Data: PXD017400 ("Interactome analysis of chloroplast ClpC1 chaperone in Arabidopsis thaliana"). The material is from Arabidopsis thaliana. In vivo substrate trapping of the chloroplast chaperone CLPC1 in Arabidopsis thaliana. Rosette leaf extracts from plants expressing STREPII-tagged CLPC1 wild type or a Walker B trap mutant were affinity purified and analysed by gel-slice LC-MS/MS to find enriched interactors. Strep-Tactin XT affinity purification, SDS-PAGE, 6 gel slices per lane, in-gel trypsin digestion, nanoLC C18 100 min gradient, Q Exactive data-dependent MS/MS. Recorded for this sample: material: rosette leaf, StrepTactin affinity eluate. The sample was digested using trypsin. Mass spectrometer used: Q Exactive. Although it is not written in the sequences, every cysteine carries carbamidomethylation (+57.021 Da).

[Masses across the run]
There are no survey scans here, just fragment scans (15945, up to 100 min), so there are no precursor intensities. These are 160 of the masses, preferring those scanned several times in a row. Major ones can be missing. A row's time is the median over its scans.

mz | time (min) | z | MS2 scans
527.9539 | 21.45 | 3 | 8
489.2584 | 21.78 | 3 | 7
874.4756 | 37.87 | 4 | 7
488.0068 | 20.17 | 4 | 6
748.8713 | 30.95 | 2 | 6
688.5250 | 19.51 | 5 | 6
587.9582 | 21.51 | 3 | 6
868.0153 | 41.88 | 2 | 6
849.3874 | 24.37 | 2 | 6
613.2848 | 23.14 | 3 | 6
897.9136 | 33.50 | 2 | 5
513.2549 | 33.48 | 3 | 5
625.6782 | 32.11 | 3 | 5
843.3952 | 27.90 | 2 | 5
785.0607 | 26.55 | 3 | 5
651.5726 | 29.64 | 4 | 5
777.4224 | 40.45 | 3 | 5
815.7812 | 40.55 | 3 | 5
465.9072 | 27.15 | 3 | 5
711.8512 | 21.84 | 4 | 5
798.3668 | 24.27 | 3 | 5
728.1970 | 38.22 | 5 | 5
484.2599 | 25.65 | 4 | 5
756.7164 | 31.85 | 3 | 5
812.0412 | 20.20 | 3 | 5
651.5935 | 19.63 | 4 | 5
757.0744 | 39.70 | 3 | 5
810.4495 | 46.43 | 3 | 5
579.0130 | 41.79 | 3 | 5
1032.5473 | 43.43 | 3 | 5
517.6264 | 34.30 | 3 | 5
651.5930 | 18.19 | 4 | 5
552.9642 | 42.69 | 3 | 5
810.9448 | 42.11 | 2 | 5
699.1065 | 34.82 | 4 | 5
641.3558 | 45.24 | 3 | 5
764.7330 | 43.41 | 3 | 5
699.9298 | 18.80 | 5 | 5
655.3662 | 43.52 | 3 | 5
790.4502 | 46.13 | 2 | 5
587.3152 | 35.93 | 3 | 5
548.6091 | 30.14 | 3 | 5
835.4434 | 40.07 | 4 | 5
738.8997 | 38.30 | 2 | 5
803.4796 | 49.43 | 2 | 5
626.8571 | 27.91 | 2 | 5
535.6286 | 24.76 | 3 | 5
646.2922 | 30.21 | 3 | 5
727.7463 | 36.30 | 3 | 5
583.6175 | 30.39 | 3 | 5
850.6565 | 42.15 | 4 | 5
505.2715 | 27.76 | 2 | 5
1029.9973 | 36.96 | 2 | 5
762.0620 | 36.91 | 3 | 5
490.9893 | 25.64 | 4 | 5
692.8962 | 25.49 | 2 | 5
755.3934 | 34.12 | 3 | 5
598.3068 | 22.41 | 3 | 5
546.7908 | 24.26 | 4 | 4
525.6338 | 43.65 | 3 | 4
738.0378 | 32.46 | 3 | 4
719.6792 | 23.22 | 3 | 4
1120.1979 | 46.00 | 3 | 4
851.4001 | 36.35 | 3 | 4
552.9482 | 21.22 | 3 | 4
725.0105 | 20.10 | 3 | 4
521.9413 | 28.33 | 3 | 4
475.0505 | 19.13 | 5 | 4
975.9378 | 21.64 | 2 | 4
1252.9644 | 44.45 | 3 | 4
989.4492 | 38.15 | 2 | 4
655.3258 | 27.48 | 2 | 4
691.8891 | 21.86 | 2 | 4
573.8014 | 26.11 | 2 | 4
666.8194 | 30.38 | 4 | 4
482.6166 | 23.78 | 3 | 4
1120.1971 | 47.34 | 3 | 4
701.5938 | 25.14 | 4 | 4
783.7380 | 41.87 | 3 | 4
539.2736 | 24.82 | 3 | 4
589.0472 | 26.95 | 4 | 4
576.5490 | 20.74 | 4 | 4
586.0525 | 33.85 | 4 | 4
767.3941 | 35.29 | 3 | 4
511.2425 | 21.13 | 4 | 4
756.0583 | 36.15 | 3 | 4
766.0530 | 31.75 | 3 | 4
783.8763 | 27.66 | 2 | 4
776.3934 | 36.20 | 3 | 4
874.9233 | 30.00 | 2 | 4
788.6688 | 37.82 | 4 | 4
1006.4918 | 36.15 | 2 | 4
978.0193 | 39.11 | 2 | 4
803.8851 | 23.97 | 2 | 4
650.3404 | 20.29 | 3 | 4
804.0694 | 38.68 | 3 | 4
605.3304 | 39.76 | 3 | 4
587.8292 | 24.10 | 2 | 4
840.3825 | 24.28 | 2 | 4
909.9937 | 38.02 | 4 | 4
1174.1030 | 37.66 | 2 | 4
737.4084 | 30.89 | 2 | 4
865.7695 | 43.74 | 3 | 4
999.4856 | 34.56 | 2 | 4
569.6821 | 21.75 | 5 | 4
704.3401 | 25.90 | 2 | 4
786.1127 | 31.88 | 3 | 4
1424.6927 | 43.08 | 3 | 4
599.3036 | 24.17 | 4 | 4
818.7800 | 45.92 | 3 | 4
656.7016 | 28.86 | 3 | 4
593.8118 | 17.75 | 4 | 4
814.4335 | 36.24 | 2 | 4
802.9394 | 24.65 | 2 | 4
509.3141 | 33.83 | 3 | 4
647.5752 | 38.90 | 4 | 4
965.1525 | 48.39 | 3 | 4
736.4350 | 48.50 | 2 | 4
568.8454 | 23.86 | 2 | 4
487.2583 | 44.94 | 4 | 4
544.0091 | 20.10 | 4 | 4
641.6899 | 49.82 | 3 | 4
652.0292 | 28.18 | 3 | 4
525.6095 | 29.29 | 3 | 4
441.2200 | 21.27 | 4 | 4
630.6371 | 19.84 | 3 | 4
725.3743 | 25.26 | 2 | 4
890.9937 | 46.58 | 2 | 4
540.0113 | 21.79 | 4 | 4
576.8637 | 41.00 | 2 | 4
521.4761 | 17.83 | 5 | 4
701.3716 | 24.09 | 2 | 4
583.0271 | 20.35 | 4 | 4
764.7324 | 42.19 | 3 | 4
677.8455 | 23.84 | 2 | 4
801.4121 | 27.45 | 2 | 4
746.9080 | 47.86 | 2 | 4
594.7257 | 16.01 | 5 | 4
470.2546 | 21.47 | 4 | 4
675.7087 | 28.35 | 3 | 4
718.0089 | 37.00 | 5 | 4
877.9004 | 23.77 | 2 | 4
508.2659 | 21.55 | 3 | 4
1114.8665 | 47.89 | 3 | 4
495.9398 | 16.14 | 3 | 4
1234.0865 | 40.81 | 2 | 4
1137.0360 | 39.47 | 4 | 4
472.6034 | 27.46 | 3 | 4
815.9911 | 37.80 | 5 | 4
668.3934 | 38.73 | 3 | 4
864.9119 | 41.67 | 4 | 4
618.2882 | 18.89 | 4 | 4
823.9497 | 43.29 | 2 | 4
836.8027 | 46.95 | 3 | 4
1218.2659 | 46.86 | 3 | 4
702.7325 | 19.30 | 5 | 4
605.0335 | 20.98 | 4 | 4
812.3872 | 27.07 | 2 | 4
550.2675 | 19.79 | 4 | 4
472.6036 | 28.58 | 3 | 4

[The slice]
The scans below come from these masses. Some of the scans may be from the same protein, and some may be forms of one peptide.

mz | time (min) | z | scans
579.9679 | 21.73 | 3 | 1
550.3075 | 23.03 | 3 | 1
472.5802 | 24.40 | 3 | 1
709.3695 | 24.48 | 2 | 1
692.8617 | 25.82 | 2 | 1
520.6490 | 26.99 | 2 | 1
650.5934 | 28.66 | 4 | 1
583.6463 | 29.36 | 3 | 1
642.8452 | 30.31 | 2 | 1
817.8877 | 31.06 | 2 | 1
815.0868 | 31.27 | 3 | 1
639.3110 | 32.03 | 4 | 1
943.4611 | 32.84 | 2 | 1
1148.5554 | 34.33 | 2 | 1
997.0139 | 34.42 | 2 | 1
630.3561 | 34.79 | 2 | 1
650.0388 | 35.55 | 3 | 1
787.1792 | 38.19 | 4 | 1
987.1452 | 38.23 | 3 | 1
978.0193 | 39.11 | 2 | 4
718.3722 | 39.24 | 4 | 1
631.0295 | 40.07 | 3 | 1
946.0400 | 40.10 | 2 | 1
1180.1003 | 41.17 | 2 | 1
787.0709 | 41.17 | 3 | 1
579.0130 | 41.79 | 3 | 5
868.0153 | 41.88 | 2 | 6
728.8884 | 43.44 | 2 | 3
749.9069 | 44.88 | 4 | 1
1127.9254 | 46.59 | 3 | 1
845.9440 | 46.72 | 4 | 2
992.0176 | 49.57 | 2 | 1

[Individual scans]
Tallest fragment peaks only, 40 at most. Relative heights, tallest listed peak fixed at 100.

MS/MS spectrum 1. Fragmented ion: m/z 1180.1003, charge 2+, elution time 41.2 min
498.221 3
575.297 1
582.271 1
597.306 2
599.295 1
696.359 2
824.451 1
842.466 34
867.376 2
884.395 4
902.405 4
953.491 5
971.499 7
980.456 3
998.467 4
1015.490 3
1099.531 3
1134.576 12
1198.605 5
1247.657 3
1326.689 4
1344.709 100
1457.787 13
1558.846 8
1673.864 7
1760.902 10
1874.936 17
Likeliest peptide: INAWNSDTLPIYEPGLDDVVK
How sure: almost certain
Next best: -
Assignments:
498.221	int PGLDD
575.297	y5
582.271	b5-17
599.295	b5
824.451	y8-18
842.466	y8
884.395	b8-18
902.405	b8
953.491	y9-18
971.499	y9
998.467	b9-17
1015.490	b9
1134.576	y10
1247.657	y11
1326.689	y12-18
1344.709	y12
1457.787	y13
1558.846	y14
1673.864	y15
1760.902	y16
1874.936	y17

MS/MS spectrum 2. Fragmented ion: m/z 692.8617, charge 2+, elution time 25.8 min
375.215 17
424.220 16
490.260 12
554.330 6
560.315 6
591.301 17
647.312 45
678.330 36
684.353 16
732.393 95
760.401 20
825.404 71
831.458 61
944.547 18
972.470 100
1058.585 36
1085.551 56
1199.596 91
Likeliest peptide: GKNLFFSTDVEK
How sure: almost certain
Next best: -
Assignments:
490.260	y4
560.315	b5
591.301	y5
678.330	y6
684.353	prec-17^2
825.404	y7
972.470	y8
1085.551	y9
1199.596	y10
Likely co-fragmented peptide: AAALNIVPTSTGAAK/2 at m/z 692.90, with b6 554.330, y8 732.393, y9 831.458, y10 944.547, y11 1058.585

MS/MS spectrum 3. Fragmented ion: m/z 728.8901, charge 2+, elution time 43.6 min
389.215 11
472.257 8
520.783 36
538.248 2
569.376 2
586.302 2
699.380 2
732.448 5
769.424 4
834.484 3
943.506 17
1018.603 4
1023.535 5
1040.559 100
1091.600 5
Likeliest peptide: YGPVPPFLTYFR
How sure: highly likely
Next best: -
Assignments:
472.257	y7^2
520.783	y8^2
586.302	y4
699.380	y5
943.506	y7
1023.535	y8-17
1040.559	y8

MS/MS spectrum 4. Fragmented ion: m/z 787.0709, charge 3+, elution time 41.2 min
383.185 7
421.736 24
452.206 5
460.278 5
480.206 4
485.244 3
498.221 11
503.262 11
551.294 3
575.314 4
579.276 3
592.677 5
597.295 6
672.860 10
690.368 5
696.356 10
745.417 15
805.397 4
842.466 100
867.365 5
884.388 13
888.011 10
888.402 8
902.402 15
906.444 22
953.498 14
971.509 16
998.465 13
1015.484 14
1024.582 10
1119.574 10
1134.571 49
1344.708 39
Same neutral mass as scan 1, at another charge and at about the same time. Shared peaks include scan 1's b8, b9, y8, y9, y10 and y12.
Likeliest peptide: INAWNSDTLPIYEPGLDDVVK
How sure: highly likely
Next best: -
Assignments:
421.736	y8^2
460.278	y4
498.221	int PGLDD
672.860	y12^2
745.417	y7
842.466	y8
884.388	b8-18
902.402	b8
953.498	y9-18
971.509	y9
998.465	b9-17
1015.484	b9
1134.571	y10
1344.708	y12

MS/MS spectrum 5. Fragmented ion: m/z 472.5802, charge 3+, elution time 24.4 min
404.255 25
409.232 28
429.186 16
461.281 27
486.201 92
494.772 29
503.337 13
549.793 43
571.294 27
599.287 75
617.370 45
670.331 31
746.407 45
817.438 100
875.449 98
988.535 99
Likeliest peptide: M[Oxidation]GIE[Dehydrated]GIAENVKEK
How sure: highly likely
Next best: -
Assignments:
404.255	y3
409.232	y7^2
429.186	b4
486.201	b5
549.793	y10^2
571.294	a6
599.287	b6
617.370	y5
670.331	b7
746.407	y6
817.438	y7

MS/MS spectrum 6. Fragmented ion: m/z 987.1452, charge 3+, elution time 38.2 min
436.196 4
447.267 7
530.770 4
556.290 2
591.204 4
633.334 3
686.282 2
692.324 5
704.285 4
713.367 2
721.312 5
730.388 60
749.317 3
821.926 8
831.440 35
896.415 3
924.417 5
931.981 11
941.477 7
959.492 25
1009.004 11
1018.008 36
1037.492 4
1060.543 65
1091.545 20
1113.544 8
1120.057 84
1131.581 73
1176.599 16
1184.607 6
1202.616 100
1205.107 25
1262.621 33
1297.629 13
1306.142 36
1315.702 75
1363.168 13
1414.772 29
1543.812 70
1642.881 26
Likeliest peptide: AYNSN[Deamidated]GLGFGDGYVEVLAATQTPGESGKR
How sure: almost certain
Next best: -
Assignments:
447.267	y4
530.770	y10^2
591.204	b6-17
633.334	y6
704.285	b7-17
713.367	y7-17
721.312	b7
730.388	y7
831.440	y8
931.981	y18^2
941.477	y9-18
959.492	y9
1009.004	y20-18^2
1018.008	y20^2
1060.543	y10
1091.545	y21^2
1120.057	y22^2
1131.581	y11
1176.599	y23^2
1184.607	y12-18
1202.616	y12
1205.107	y24^2
1262.621	y25^2
1297.629	y26-17^2
1306.142	y26^2
1315.702	y13
1363.168	y27^2
1414.772	y14
1543.812	y15
1642.881	y16

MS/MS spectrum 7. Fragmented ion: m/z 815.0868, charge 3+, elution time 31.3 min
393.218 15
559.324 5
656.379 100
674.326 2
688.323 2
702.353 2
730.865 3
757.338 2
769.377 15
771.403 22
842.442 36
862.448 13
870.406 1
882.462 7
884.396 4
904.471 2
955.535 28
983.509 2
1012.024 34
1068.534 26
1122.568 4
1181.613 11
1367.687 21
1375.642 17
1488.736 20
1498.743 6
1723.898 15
Likeliest peptide: LSGYPTTPKEDDALLADPSLSPR
How sure: highly likely
Next best: -
Assignments:
559.324	y5
656.379	y6
688.323	b13^2
702.353	b7-18
771.403	y7
842.442	y8
862.448	y16^2
904.471	y17-17^2
955.535	y9
1012.024	y19^2
1375.642	b13
1488.736	b14
1498.743	y14
1723.898	y16

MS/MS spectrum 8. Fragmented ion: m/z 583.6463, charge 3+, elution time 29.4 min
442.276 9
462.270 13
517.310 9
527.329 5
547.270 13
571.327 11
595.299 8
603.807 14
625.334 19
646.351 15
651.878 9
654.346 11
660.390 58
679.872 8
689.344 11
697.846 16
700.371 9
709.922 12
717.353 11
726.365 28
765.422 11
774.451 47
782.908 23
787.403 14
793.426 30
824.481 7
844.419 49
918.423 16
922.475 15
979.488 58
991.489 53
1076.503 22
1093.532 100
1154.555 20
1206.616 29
Likeliest peptide: AILGSTLNGEFEDVKR
How sure: almost certain
Next best: -
Assignments:
517.310	y4
547.270	y9^2
595.299	y10-17^2
603.807	y10^2
646.351	y5
654.346	y11^2
689.344	y12-17^2
697.846	y12^2
717.353	y13-18^2
726.365	y13^2
782.908	y14^2
793.426	y6
922.475	y7
979.488	y8
1076.503	y9-17
1093.532	y9
1206.616	y10

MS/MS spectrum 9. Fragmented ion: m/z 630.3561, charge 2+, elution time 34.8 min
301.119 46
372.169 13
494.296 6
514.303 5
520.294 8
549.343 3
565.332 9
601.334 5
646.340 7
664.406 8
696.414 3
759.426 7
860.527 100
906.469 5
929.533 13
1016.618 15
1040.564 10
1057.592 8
Likeliest peptide: DQGVPVVAFSLK
How sure: almost certain
Next best: -
Assignments:
301.119	b3
494.296	y4
514.303	int PVVAF
565.332	y5
601.334	int PVVAFS
664.406	y6
860.527	y8
1016.618	y10

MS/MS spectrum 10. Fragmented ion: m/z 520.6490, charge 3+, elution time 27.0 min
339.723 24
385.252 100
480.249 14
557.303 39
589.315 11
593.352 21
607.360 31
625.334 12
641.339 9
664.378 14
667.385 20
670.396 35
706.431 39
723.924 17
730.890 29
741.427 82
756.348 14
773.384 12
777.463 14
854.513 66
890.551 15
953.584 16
Likeliest peptide: ILKDHVIALGDPLR
How sure: almost certain
Next best: -
Assignments:
385.252	y3
557.303	y5
607.360	b5
667.385	y12^2
670.396	y6
706.431	b6
723.924	y13^2
741.427	y7
854.513	y8
890.551	b8
953.584	y9

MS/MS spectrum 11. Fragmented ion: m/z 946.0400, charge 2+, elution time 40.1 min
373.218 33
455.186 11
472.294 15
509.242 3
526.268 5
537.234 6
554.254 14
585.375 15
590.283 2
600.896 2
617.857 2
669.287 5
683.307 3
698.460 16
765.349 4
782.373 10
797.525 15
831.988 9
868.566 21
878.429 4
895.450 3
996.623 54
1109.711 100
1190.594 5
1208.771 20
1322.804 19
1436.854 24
Likeliest peptide: IDPENNVIQAVILVPTR
How sure: almost certain
Next best: -
Assignments:
373.218	y3
472.294	y4
585.375	y5
683.307	b6
698.460	y6
765.349	b7-17
782.373	b7
797.525	y7
831.988	y15^2
868.566	y8
878.429	b8-17
895.450	b8
996.623	y9
1109.711	y10
1208.771	y11
1322.804	y12
1436.854	y13

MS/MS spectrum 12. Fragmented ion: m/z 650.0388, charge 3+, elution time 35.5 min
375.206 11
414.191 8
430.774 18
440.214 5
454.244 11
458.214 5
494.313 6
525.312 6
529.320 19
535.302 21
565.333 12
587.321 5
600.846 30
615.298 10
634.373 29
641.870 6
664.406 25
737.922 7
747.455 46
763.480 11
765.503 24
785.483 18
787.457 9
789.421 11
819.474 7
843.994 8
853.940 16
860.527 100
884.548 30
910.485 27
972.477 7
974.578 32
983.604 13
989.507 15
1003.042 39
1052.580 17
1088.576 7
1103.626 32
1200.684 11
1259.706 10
Compared with scan 9, the neutral mass is about 688.40 Da heavier. Shared peaks include scan 9's y5, y6 and y8. Moved by the same mass: that scan's b3 to 989.507 (b9 here).
Likeliest peptide: FNIVSKDQGVPVVAFSLK
How sure: almost certain
Next best: -
Assignments:
375.206	b3
565.333	y5
664.406	y6
737.922	y14^2
763.480	y7
787.457	y15^2
843.994	y16^2
860.527	y8
972.477	b9-17
989.507	b9
1088.576	b10
1259.706	y12

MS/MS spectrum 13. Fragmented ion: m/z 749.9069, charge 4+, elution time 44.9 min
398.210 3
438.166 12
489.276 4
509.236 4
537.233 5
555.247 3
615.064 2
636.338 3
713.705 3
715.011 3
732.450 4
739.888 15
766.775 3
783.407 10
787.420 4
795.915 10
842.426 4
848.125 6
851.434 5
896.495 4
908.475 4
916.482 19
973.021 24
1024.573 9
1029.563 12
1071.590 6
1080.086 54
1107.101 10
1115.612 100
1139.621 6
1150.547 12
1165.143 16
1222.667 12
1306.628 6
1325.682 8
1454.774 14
Likeliest peptide: VIEGGPDVATILLQHQWDKIFFTGSPK
How sure: almost certain
Next best: -
Assignments:
489.276	y5
636.338	y6
783.407	y7
795.915	y13^2
851.434	y14-17^2
896.495	y8
916.482	y15^2
973.021	y16^2
1024.573	y9
1029.563	y17^2
1071.590	y18-17^2
1080.086	y18^2
1107.101	y19-17^2
1115.612	y19^2
1139.621	y10
1165.143	y20^2
1222.667	y21^2
1325.682	y11

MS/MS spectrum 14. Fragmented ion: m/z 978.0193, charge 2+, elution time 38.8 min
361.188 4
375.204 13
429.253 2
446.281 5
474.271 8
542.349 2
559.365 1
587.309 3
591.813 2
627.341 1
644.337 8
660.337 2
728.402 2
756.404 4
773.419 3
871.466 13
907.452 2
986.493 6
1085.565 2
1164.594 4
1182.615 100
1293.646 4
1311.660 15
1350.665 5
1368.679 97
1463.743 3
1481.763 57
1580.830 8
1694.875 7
Likeliest peptide: IFNVLGEPVDNLGPVDTR
How sure: almost certain
Next best: -
Assignments:
361.188	int FNV
375.204	b3
474.271	b4
591.813	y11^2
644.337	y6
773.419	b7
871.466	y8
986.493	y9
1085.565	y10
1164.594	y11-18
1182.615	y11
1293.646	y12-18
1311.660	y12
1350.665	y13-18
1368.679	y13
1463.743	y14-18
1481.763	y14
1580.830	y15
1694.875	y16

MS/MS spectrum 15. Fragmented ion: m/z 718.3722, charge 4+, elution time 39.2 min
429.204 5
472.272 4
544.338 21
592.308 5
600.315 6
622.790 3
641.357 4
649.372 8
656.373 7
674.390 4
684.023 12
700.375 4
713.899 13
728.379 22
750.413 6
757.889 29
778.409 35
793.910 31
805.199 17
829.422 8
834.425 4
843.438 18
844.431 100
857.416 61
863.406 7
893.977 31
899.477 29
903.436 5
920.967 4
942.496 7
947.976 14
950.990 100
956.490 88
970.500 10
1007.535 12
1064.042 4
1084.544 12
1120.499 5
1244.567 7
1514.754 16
Likeliest peptide: GRDTLGQEINVTCEVQQLLGN[Deamidated]NRVR
How sure: more likely than not
Next best: GRDTLGQEINVTCEVQQLLGNN[Deamidated]RVR (less likely)
Positional isomers that this scan does not fully resolve.
Assignments (top candidate):
429.204	b8^2
544.338	y4
592.308	b11^2
600.315	b6
649.372	y11^2
700.375	a7
713.899	y12^2
728.379	b7
793.910	y13^2
829.422	a8
844.431	y14^2
857.416	b8
893.977	y15^2
950.990	y16^2
970.500	b9
1007.535	y17^2
1084.544	b10

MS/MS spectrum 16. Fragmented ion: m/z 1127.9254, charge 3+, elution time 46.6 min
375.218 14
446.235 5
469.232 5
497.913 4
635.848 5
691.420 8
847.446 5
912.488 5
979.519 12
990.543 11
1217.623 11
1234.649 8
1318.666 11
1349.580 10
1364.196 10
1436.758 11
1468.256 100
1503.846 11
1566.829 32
Likeliest peptide: LFNAPLEESETAVGVGTVGSSEAIM[Oxidation]LAGLAFKR isolated at M+1
How sure: about even
Next best: -
Assignments:
446.235	b4
469.232	int PLEE
691.420	y6
912.488	y18^2
990.543	y20^2
1468.256	y29^2
1566.829	y15

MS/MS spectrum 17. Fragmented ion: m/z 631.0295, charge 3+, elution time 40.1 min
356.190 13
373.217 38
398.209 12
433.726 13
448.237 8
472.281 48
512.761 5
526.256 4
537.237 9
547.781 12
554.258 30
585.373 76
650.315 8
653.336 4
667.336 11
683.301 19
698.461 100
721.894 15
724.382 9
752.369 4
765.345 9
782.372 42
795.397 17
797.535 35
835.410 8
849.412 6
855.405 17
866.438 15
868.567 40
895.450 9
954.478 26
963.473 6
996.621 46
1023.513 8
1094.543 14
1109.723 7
Same neutral mass as scan 11, in a different charge state and at about the same time. Shared peaks include scan 11's b8, y3, y5, y6, y7, y8, y9 and y10.
Likeliest peptide: IDPENNVIQAVILVPTR
How sure: almost certain
Next best: -
Assignments:
356.190	y3-17
373.217	y3
472.281	y4
554.258	int PENNV
585.373	y5
683.301	b6
698.461	y6
765.345	b7-17
782.372	b7
797.535	y7
868.567	y8
895.450	b8
996.621	y9
1023.513	b9
1094.543	b10
1109.723	y10

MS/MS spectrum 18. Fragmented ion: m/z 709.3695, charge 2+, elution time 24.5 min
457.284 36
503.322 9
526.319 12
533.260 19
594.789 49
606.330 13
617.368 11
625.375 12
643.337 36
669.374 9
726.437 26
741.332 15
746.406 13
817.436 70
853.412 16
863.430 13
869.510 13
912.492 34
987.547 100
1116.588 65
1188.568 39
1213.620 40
Relative to scan 5, the neutral mass is about 2.01 Da heavier. Recurring here: scan 5's y5, y6 and y7.
Likeliest peptide: MGIEGIAENVKEK
How sure: highly likely
Next best: -
Assignments:
503.322	y4
606.330	y11-18^2
617.368	y5
746.406	y6
817.436	y7
987.547	y9
1116.588	y10

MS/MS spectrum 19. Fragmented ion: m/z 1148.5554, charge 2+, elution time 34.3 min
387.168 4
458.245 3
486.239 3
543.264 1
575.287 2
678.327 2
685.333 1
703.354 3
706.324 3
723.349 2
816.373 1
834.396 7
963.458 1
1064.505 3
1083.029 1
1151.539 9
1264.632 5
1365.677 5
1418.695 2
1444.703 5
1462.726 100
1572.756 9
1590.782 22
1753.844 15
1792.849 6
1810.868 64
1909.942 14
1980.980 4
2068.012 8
Likeliest peptide: MPSAVGYQPTLSTEMGTLQER
How sure: almost certain
Next best: -
Assignments:
387.168	b4
458.245	a5
486.239	b5
543.264	b6
575.287	int PSAVGY
678.327	a7
706.324	b7
723.349	y13-17^2
816.373	b8-18
963.458	y8
1064.505	y9
1083.029	y20^2
1151.539	y10
1264.632	y11
1365.677	y12
1462.726	y13
1572.756	y14-18
1590.782	y14
1753.844	y15
1792.849	y16-18
1810.868	y16
1909.942	y17
1980.980	y18
2068.012	y19

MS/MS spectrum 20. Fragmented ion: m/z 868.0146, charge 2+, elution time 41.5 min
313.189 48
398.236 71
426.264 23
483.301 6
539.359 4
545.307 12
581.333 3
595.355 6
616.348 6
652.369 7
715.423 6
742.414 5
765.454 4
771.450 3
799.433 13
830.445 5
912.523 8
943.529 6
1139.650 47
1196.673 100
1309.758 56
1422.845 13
Likeliest peptide: IAQIIGPVLDVAFPPGK
How sure: almost certain
Next best: -
Assignments:
313.189	b3
539.359	b5
545.307	y5
616.348	y6
715.423	y7
830.445	y8
943.529	y9
1139.650	y11
1196.673	y12
1309.758	y13
1422.845	y14

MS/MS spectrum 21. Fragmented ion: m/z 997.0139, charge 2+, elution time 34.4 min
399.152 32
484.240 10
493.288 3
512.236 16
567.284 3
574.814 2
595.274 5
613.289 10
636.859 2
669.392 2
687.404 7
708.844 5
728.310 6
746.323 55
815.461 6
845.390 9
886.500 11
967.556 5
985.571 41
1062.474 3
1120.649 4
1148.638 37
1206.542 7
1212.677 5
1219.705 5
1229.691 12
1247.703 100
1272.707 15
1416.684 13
Likeliest peptide: KGSITSIQAVYVPADDLTD
How sure: highly likely
Next best: -
Assignments:
399.152	int PADD
493.288	b10^2
512.236	int PADDL
574.814	b11^2
669.392	b7-18
687.404	b7
728.310	y7-18
746.323	y7
815.461	b8
845.390	y8
886.500	b9
967.556	b10-18
985.571	b10
1148.638	b11
1219.705	a12
1229.691	b12-18
1247.703	b12

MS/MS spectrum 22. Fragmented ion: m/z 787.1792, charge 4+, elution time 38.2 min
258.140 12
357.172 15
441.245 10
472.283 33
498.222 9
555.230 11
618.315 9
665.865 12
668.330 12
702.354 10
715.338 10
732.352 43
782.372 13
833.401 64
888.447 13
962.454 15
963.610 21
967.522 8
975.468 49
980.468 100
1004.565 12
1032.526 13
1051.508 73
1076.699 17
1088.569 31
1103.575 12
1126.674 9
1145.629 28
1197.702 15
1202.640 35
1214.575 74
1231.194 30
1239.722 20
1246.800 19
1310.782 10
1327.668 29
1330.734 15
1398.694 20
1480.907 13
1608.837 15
Likeliest peptide: DIQESIGIINTKPKPLAIYAFTNDENLK
How sure: highly likely
Next best: -
Assignments:
357.172	b3
441.245	int NTKP
618.315	y5
668.330	b6-18
715.338	y6-17
732.352	y6
833.401	y7
962.454	y8-18
980.468	y8
1051.508	y9
1145.629	y20^2
1214.575	y10
1327.668	y11
1330.734	y24^2
1398.694	y12
1608.837	y14

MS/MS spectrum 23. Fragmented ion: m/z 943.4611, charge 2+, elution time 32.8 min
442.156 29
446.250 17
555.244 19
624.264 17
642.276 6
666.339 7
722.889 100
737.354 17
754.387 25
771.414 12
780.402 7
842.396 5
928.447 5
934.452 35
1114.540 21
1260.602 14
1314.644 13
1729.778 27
Likeliest peptide: [Gln->pyro-Glu]-QSGADISISCIPIDDRR
How sure: highly likely
Next best: -
Assignments:
442.156	b5
446.250	y3
555.244	b6
624.264	b7-18
642.276	b7
666.339	y11^2
722.889	y12^2
737.354	b8-18
754.387	y6-17
771.414	y6
780.402	y13^2
842.396	b9
934.452	prec-18^2
1114.540	y9-17
1314.644	y11-17

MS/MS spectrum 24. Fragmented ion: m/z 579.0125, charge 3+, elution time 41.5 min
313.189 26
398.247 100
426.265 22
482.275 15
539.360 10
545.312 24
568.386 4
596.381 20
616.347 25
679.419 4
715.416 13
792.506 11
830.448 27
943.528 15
The same neutral mass as scan 20, at another charge and at about the same time. The peaks in common include scan 20's b3, b5, y5, y6, y7, y8 and y9.
Likeliest peptide: IAQIIGPVLDVAFPPGK
How sure: almost certain
Next best: -
Assignments:
313.189	b3
398.247	y4
539.360	b5
545.312	y5
568.386	a6
596.381	b6
616.347	y6
715.416	y7
792.506	b8
830.448	y8
943.528	y9

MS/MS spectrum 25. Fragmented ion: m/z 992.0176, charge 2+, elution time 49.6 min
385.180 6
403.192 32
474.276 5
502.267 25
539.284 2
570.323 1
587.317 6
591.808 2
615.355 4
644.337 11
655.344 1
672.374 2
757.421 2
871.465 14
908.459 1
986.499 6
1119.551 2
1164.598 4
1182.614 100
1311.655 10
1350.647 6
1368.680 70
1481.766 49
Compared with scan 14, this peptide measures about 28.00 Da heavier. Shared peaks include scan 14's y6, y8, y9, y11, y11^2, y12, y13 and y14. Shifted by that mass: that scan's b4 to 502.267.
Likeliest peptide: [Formyl]-IFNVLGEPVDNLGPVDTR
How sure: highly likely
Next best: -
Assignments:
502.267	b4
539.284	int PVDNL
587.317	y5
591.808	y11^2
615.355	b5
644.337	y6
655.344	b6-17
672.374	b6
757.421	y7
871.465	y8
986.499	y9
1164.598	y11-18
1182.614	y11
1311.655	y12
1368.680	y13
1481.766	y14

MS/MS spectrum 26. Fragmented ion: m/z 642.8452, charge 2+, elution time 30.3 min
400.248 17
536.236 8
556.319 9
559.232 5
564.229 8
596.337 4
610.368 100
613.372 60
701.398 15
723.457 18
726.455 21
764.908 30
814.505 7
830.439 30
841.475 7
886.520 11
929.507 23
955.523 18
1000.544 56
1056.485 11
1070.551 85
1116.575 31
Likeliest peptide: TIDNDIPIIDR
How sure: almost certain
Next best: -
Assignments:
559.232	b5
596.337	y5-17
613.372	y5
726.455	y6
841.475	y7
955.523	y8
1070.551	y9

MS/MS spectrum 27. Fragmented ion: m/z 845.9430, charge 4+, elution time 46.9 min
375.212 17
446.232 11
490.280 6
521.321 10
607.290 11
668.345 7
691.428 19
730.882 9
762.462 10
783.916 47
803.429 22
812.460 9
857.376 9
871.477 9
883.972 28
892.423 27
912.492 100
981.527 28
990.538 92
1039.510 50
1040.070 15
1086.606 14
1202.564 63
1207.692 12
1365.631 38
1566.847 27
Likeliest peptide: LFNAPLEESETAVGVGTVGSSEAIM[Oxidation]LAGLAFKR
How sure: highly likely
Next best: -
Assignments:
521.321	y4
691.428	y6
762.462	y7
783.916	y15^2
883.972	y17^2
912.492	y18^2
981.527	y20-18^2
990.538	y20^2
1040.070	y21^2
1566.847	y15

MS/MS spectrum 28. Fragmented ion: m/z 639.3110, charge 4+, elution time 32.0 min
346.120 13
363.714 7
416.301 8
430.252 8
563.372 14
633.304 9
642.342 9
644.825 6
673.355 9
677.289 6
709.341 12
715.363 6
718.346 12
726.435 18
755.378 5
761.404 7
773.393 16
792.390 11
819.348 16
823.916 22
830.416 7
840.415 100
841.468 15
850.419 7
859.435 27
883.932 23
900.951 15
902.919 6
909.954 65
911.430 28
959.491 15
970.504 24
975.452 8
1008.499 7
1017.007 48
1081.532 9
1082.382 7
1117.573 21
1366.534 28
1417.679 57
Likeliest peptide: YQTEDVTATKGNEFEDYFLKR
How sure: almost certain
Next best: -
Assignments:
363.714	y5^2
416.301	y3
563.372	y4
709.341	y11^2
726.435	y5
773.393	y12^2
819.348	b7-18
823.916	y13^2
841.468	y6
850.419	y14-18^2
859.435	y14^2
900.951	y15-18^2
909.954	y15^2
959.491	y16^2
970.504	y7
1008.499	y17-17^2
1017.007	y17^2
1081.532	y18^2
1117.573	y8
1417.679	y11

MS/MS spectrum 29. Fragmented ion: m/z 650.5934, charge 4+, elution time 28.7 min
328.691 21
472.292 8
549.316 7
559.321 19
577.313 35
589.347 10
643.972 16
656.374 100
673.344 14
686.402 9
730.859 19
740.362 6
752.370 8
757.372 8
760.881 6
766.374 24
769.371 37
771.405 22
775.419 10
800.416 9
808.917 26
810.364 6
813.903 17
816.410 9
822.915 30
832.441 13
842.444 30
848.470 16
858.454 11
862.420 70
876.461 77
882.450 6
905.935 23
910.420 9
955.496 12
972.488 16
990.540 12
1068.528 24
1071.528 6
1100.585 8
Relative to scan 7, this peptide measures about 156.11 Da heavier. Shared peaks include that scan's y5, y6, y7 and y8. Shifted by that mass, divided by the ion's charge: scan 7's b13^2 to 766.374 (b14^2 here).
Likeliest peptide: RLSGYPTTPKEDDALLADPSLSPR
How sure: almost certain
Next best: -
Assignments:
328.691	y6^2
472.292	y4
549.316	a5
559.321	y5
577.313	b5
656.374	y6
673.344	b12^2
730.859	b13^2
757.372	b14-18^2
766.374	b14^2
771.405	y7
775.419	b7
813.903	b15-18^2
822.915	b15^2
842.444	y8
848.470	a8
858.454	b8-18
876.461	b8
955.496	b9-18
972.488	b18^2

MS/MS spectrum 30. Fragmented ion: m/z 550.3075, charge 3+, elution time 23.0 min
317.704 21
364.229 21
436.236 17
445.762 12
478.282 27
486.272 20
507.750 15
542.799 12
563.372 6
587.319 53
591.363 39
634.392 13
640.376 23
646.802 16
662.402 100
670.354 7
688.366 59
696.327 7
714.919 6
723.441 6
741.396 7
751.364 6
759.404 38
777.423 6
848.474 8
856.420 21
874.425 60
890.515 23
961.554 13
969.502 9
Likeliest peptide: LIHNLAIDATTQNPK
How sure: almost certain
Next best: -
Assignments:
436.236	int HNLA
445.762	b8^2
478.282	b4
486.272	y4
563.372	a5
587.319	y5
591.363	b5
662.402	b6
670.354	y6-18
688.366	y6
741.396	y7-18
759.404	y7
856.420	y8-18
874.425	y8
890.515	b8
961.554	b9
969.502	y9-18

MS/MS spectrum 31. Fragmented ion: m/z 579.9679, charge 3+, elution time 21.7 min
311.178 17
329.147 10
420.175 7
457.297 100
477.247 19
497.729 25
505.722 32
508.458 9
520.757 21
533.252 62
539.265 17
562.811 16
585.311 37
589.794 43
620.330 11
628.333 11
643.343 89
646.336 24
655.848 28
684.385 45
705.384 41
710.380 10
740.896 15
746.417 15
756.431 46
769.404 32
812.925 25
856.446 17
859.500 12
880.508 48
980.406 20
Likeliest peptide: [Acetyl]-ASGAVADHQIEAVSGKR
How sure: almost certain
Next best: -
Assignments:
329.147	b4
562.811	y10^2
620.330	y11^2
655.848	y12^2
705.384	y13^2
740.896	y14^2
746.417	y7
769.404	y15^2
812.925	y16^2
859.500	y8

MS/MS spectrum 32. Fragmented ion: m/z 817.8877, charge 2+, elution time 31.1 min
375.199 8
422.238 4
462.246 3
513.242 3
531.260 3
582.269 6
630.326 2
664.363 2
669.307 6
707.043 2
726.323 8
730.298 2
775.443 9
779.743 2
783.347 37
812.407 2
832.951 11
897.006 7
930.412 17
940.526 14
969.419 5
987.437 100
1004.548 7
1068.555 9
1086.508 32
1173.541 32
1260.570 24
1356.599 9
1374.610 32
Likeliest peptide: FLNSSVGFGGSCFQK
How sure: almost certain
Next best: -
Assignments:
375.199	b3
422.238	y3
531.260	b5-18
582.269	y4
630.326	b6-18
669.307	y5
726.323	y6
783.347	y7
930.412	y8
969.419	y9-18
987.437	y9
1086.508	y10
1173.541	y11
1260.570	y12
1356.599	y13-18
1374.610	y13

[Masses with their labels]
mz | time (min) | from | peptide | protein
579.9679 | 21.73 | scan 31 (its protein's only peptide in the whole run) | [Acetyl]-ASGAVADHQIEAVSGKR | PPOX2 (rests on one peptide)
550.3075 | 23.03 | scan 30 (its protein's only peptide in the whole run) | LIHNLAIDATTQNPK | SVR1 (rests on one peptide)
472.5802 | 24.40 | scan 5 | M[Oxidation]GIE[Dehydrated]GIAENVKEK | GAD2
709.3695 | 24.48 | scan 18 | MGIEGIAENVKEK | GAD2
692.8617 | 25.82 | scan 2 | GKNLFFSTDVEK | UGD2 (or a close relative)
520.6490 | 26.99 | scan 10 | ILKDHVIALGDPLR | COP9 signalosome complex subunit 3 (A0A7G2FEI6)
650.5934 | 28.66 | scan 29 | RLSGYPTTPKEDDALLADPSLSPR | COP9 signalosome complex subunit 3 (A0A7G2FEI6)
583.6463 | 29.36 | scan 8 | AILGSTLNGEFEDVKR | GAD2
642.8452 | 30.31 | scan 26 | TIDNDIPIIDR | PFK1
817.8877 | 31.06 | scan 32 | FLNSSVGFGGSCFQK | UGD2 (or a close relative)
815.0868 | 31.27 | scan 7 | LSGYPTTPKEDDALLADPSLSPR | COP9 signalosome complex subunit 3 (A0A7G2FEI6)
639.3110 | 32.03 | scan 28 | YQTEDVTATKGNEFEDYFLKR | RH6
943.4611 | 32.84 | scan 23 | [Gln->pyro-Glu]-QSGADISISCIPIDDRR | ADG2
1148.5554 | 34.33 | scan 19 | MPSAVGYQPTLSTEMGTLQER | atpB
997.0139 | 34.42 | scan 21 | KGSITSIQAVYVPADDLTD | atpB
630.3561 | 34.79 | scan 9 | DQGVPVVAFSLK | GAD2
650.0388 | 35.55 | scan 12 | FNIVSKDQGVPVVAFSLK | GAD2
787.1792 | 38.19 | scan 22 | DIQESIGIINTKPKPLAIYAFTNDENLK | ALDH3F1
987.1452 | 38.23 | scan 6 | AYNSN[Deamidated]GLGFGDGYVEVLAATQTPGESGKR | ADG2
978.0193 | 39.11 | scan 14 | IFNVLGEPVDNLGPVDTR | atpB
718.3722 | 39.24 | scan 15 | GRDTLGQEINVTCEVQQLLGN[Deamidated]NRVR (site uncertain) | atpB
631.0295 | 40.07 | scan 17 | IDPENNVIQAVILVPTR | RH6
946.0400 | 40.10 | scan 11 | IDPENNVIQAVILVPTR | RH6
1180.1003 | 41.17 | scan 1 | INAWNSDTLPIYEPGLDDVVK | UGD2
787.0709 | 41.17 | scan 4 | INAWNSDTLPIYEPGLDDVVK | UGD2
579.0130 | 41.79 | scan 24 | IAQIIGPVLDVAFPPGK | atpB
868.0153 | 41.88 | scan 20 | IAQIIGPVLDVAFPPGK | atpB
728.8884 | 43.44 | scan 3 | YGPVPPFLTYFR | CCD4
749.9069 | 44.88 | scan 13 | VIEGGPDVATILLQHQWDKIFFTGSPK | ALDH3F1
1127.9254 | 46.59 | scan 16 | LFNAPLEESETAVGVGTVGSSEAIM[Oxidation]LAGLAFKR isolated at M+1 (uncertain) | GAD2, if the peptide is right
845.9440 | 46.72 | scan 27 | LFNAPLEESETAVGVGTVGSSEAIM[Oxidation]LAGLAFKR | GAD2
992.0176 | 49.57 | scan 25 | [Formyl]-IFNVLGEPVDNLGPVDTR | atpB

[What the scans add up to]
- Scans 1, 2, 4 and 32: 3 peptides of UDP-glucose 6-dehydrogenase 2 (UGD2, Q9LIA8). These scans cover residues 39-59, 63-74 and 261-275 of its 480 residues. 2 of the peptides could also come from a close relative.
- Scans 5, 8, 9, 12, 18 and 27: 5 peptides of Glutamate decarboxylase 2 (GAD2, Q42472). These scans cover residues 106-138, 207-222, 363-380 and 454-466 of its 494 residues. Scan 16 may belong here too.
- Scans 6 and 23: 2 peptides of Glucose-1-phosphate adenylyltransferase large subunit 1, chloroplastic (ADG2, P55229). These scans cover residues 157-185 and 234-250 of its 522 residues.
- Scans 7, 10 and 29: 3 peptides of COP9 signalosome complex subunit 3 (AT9943_LOCUS19111, A0A7G2FEI6). These scans cover residues 111-124 and 852-875 of its 921 residues.
- Scans 11, 17 and 28: 2 peptides of DEAD-box ATP-dependent RNA helicase 6 (RH6, Q94BV4). These scans cover residues 143-163 and 216-232 of its 528 residues.
- Scans 13 and 22: 2 peptides of Aldehyde dehydrogenase family 3 member F1 (ALDH3F1, Q70E96). These scans cover residues 169-195 and 359-386 of its 484 residues.
- Scans 14, 15, 19, 20, 21, 24 and 25: 5 peptides of ATP synthase subunit beta, chloroplastic (atpB, P19366). These scans cover residues 23-39, 51-75, 110-127, 292-312 and 318-336 of its 498 residues.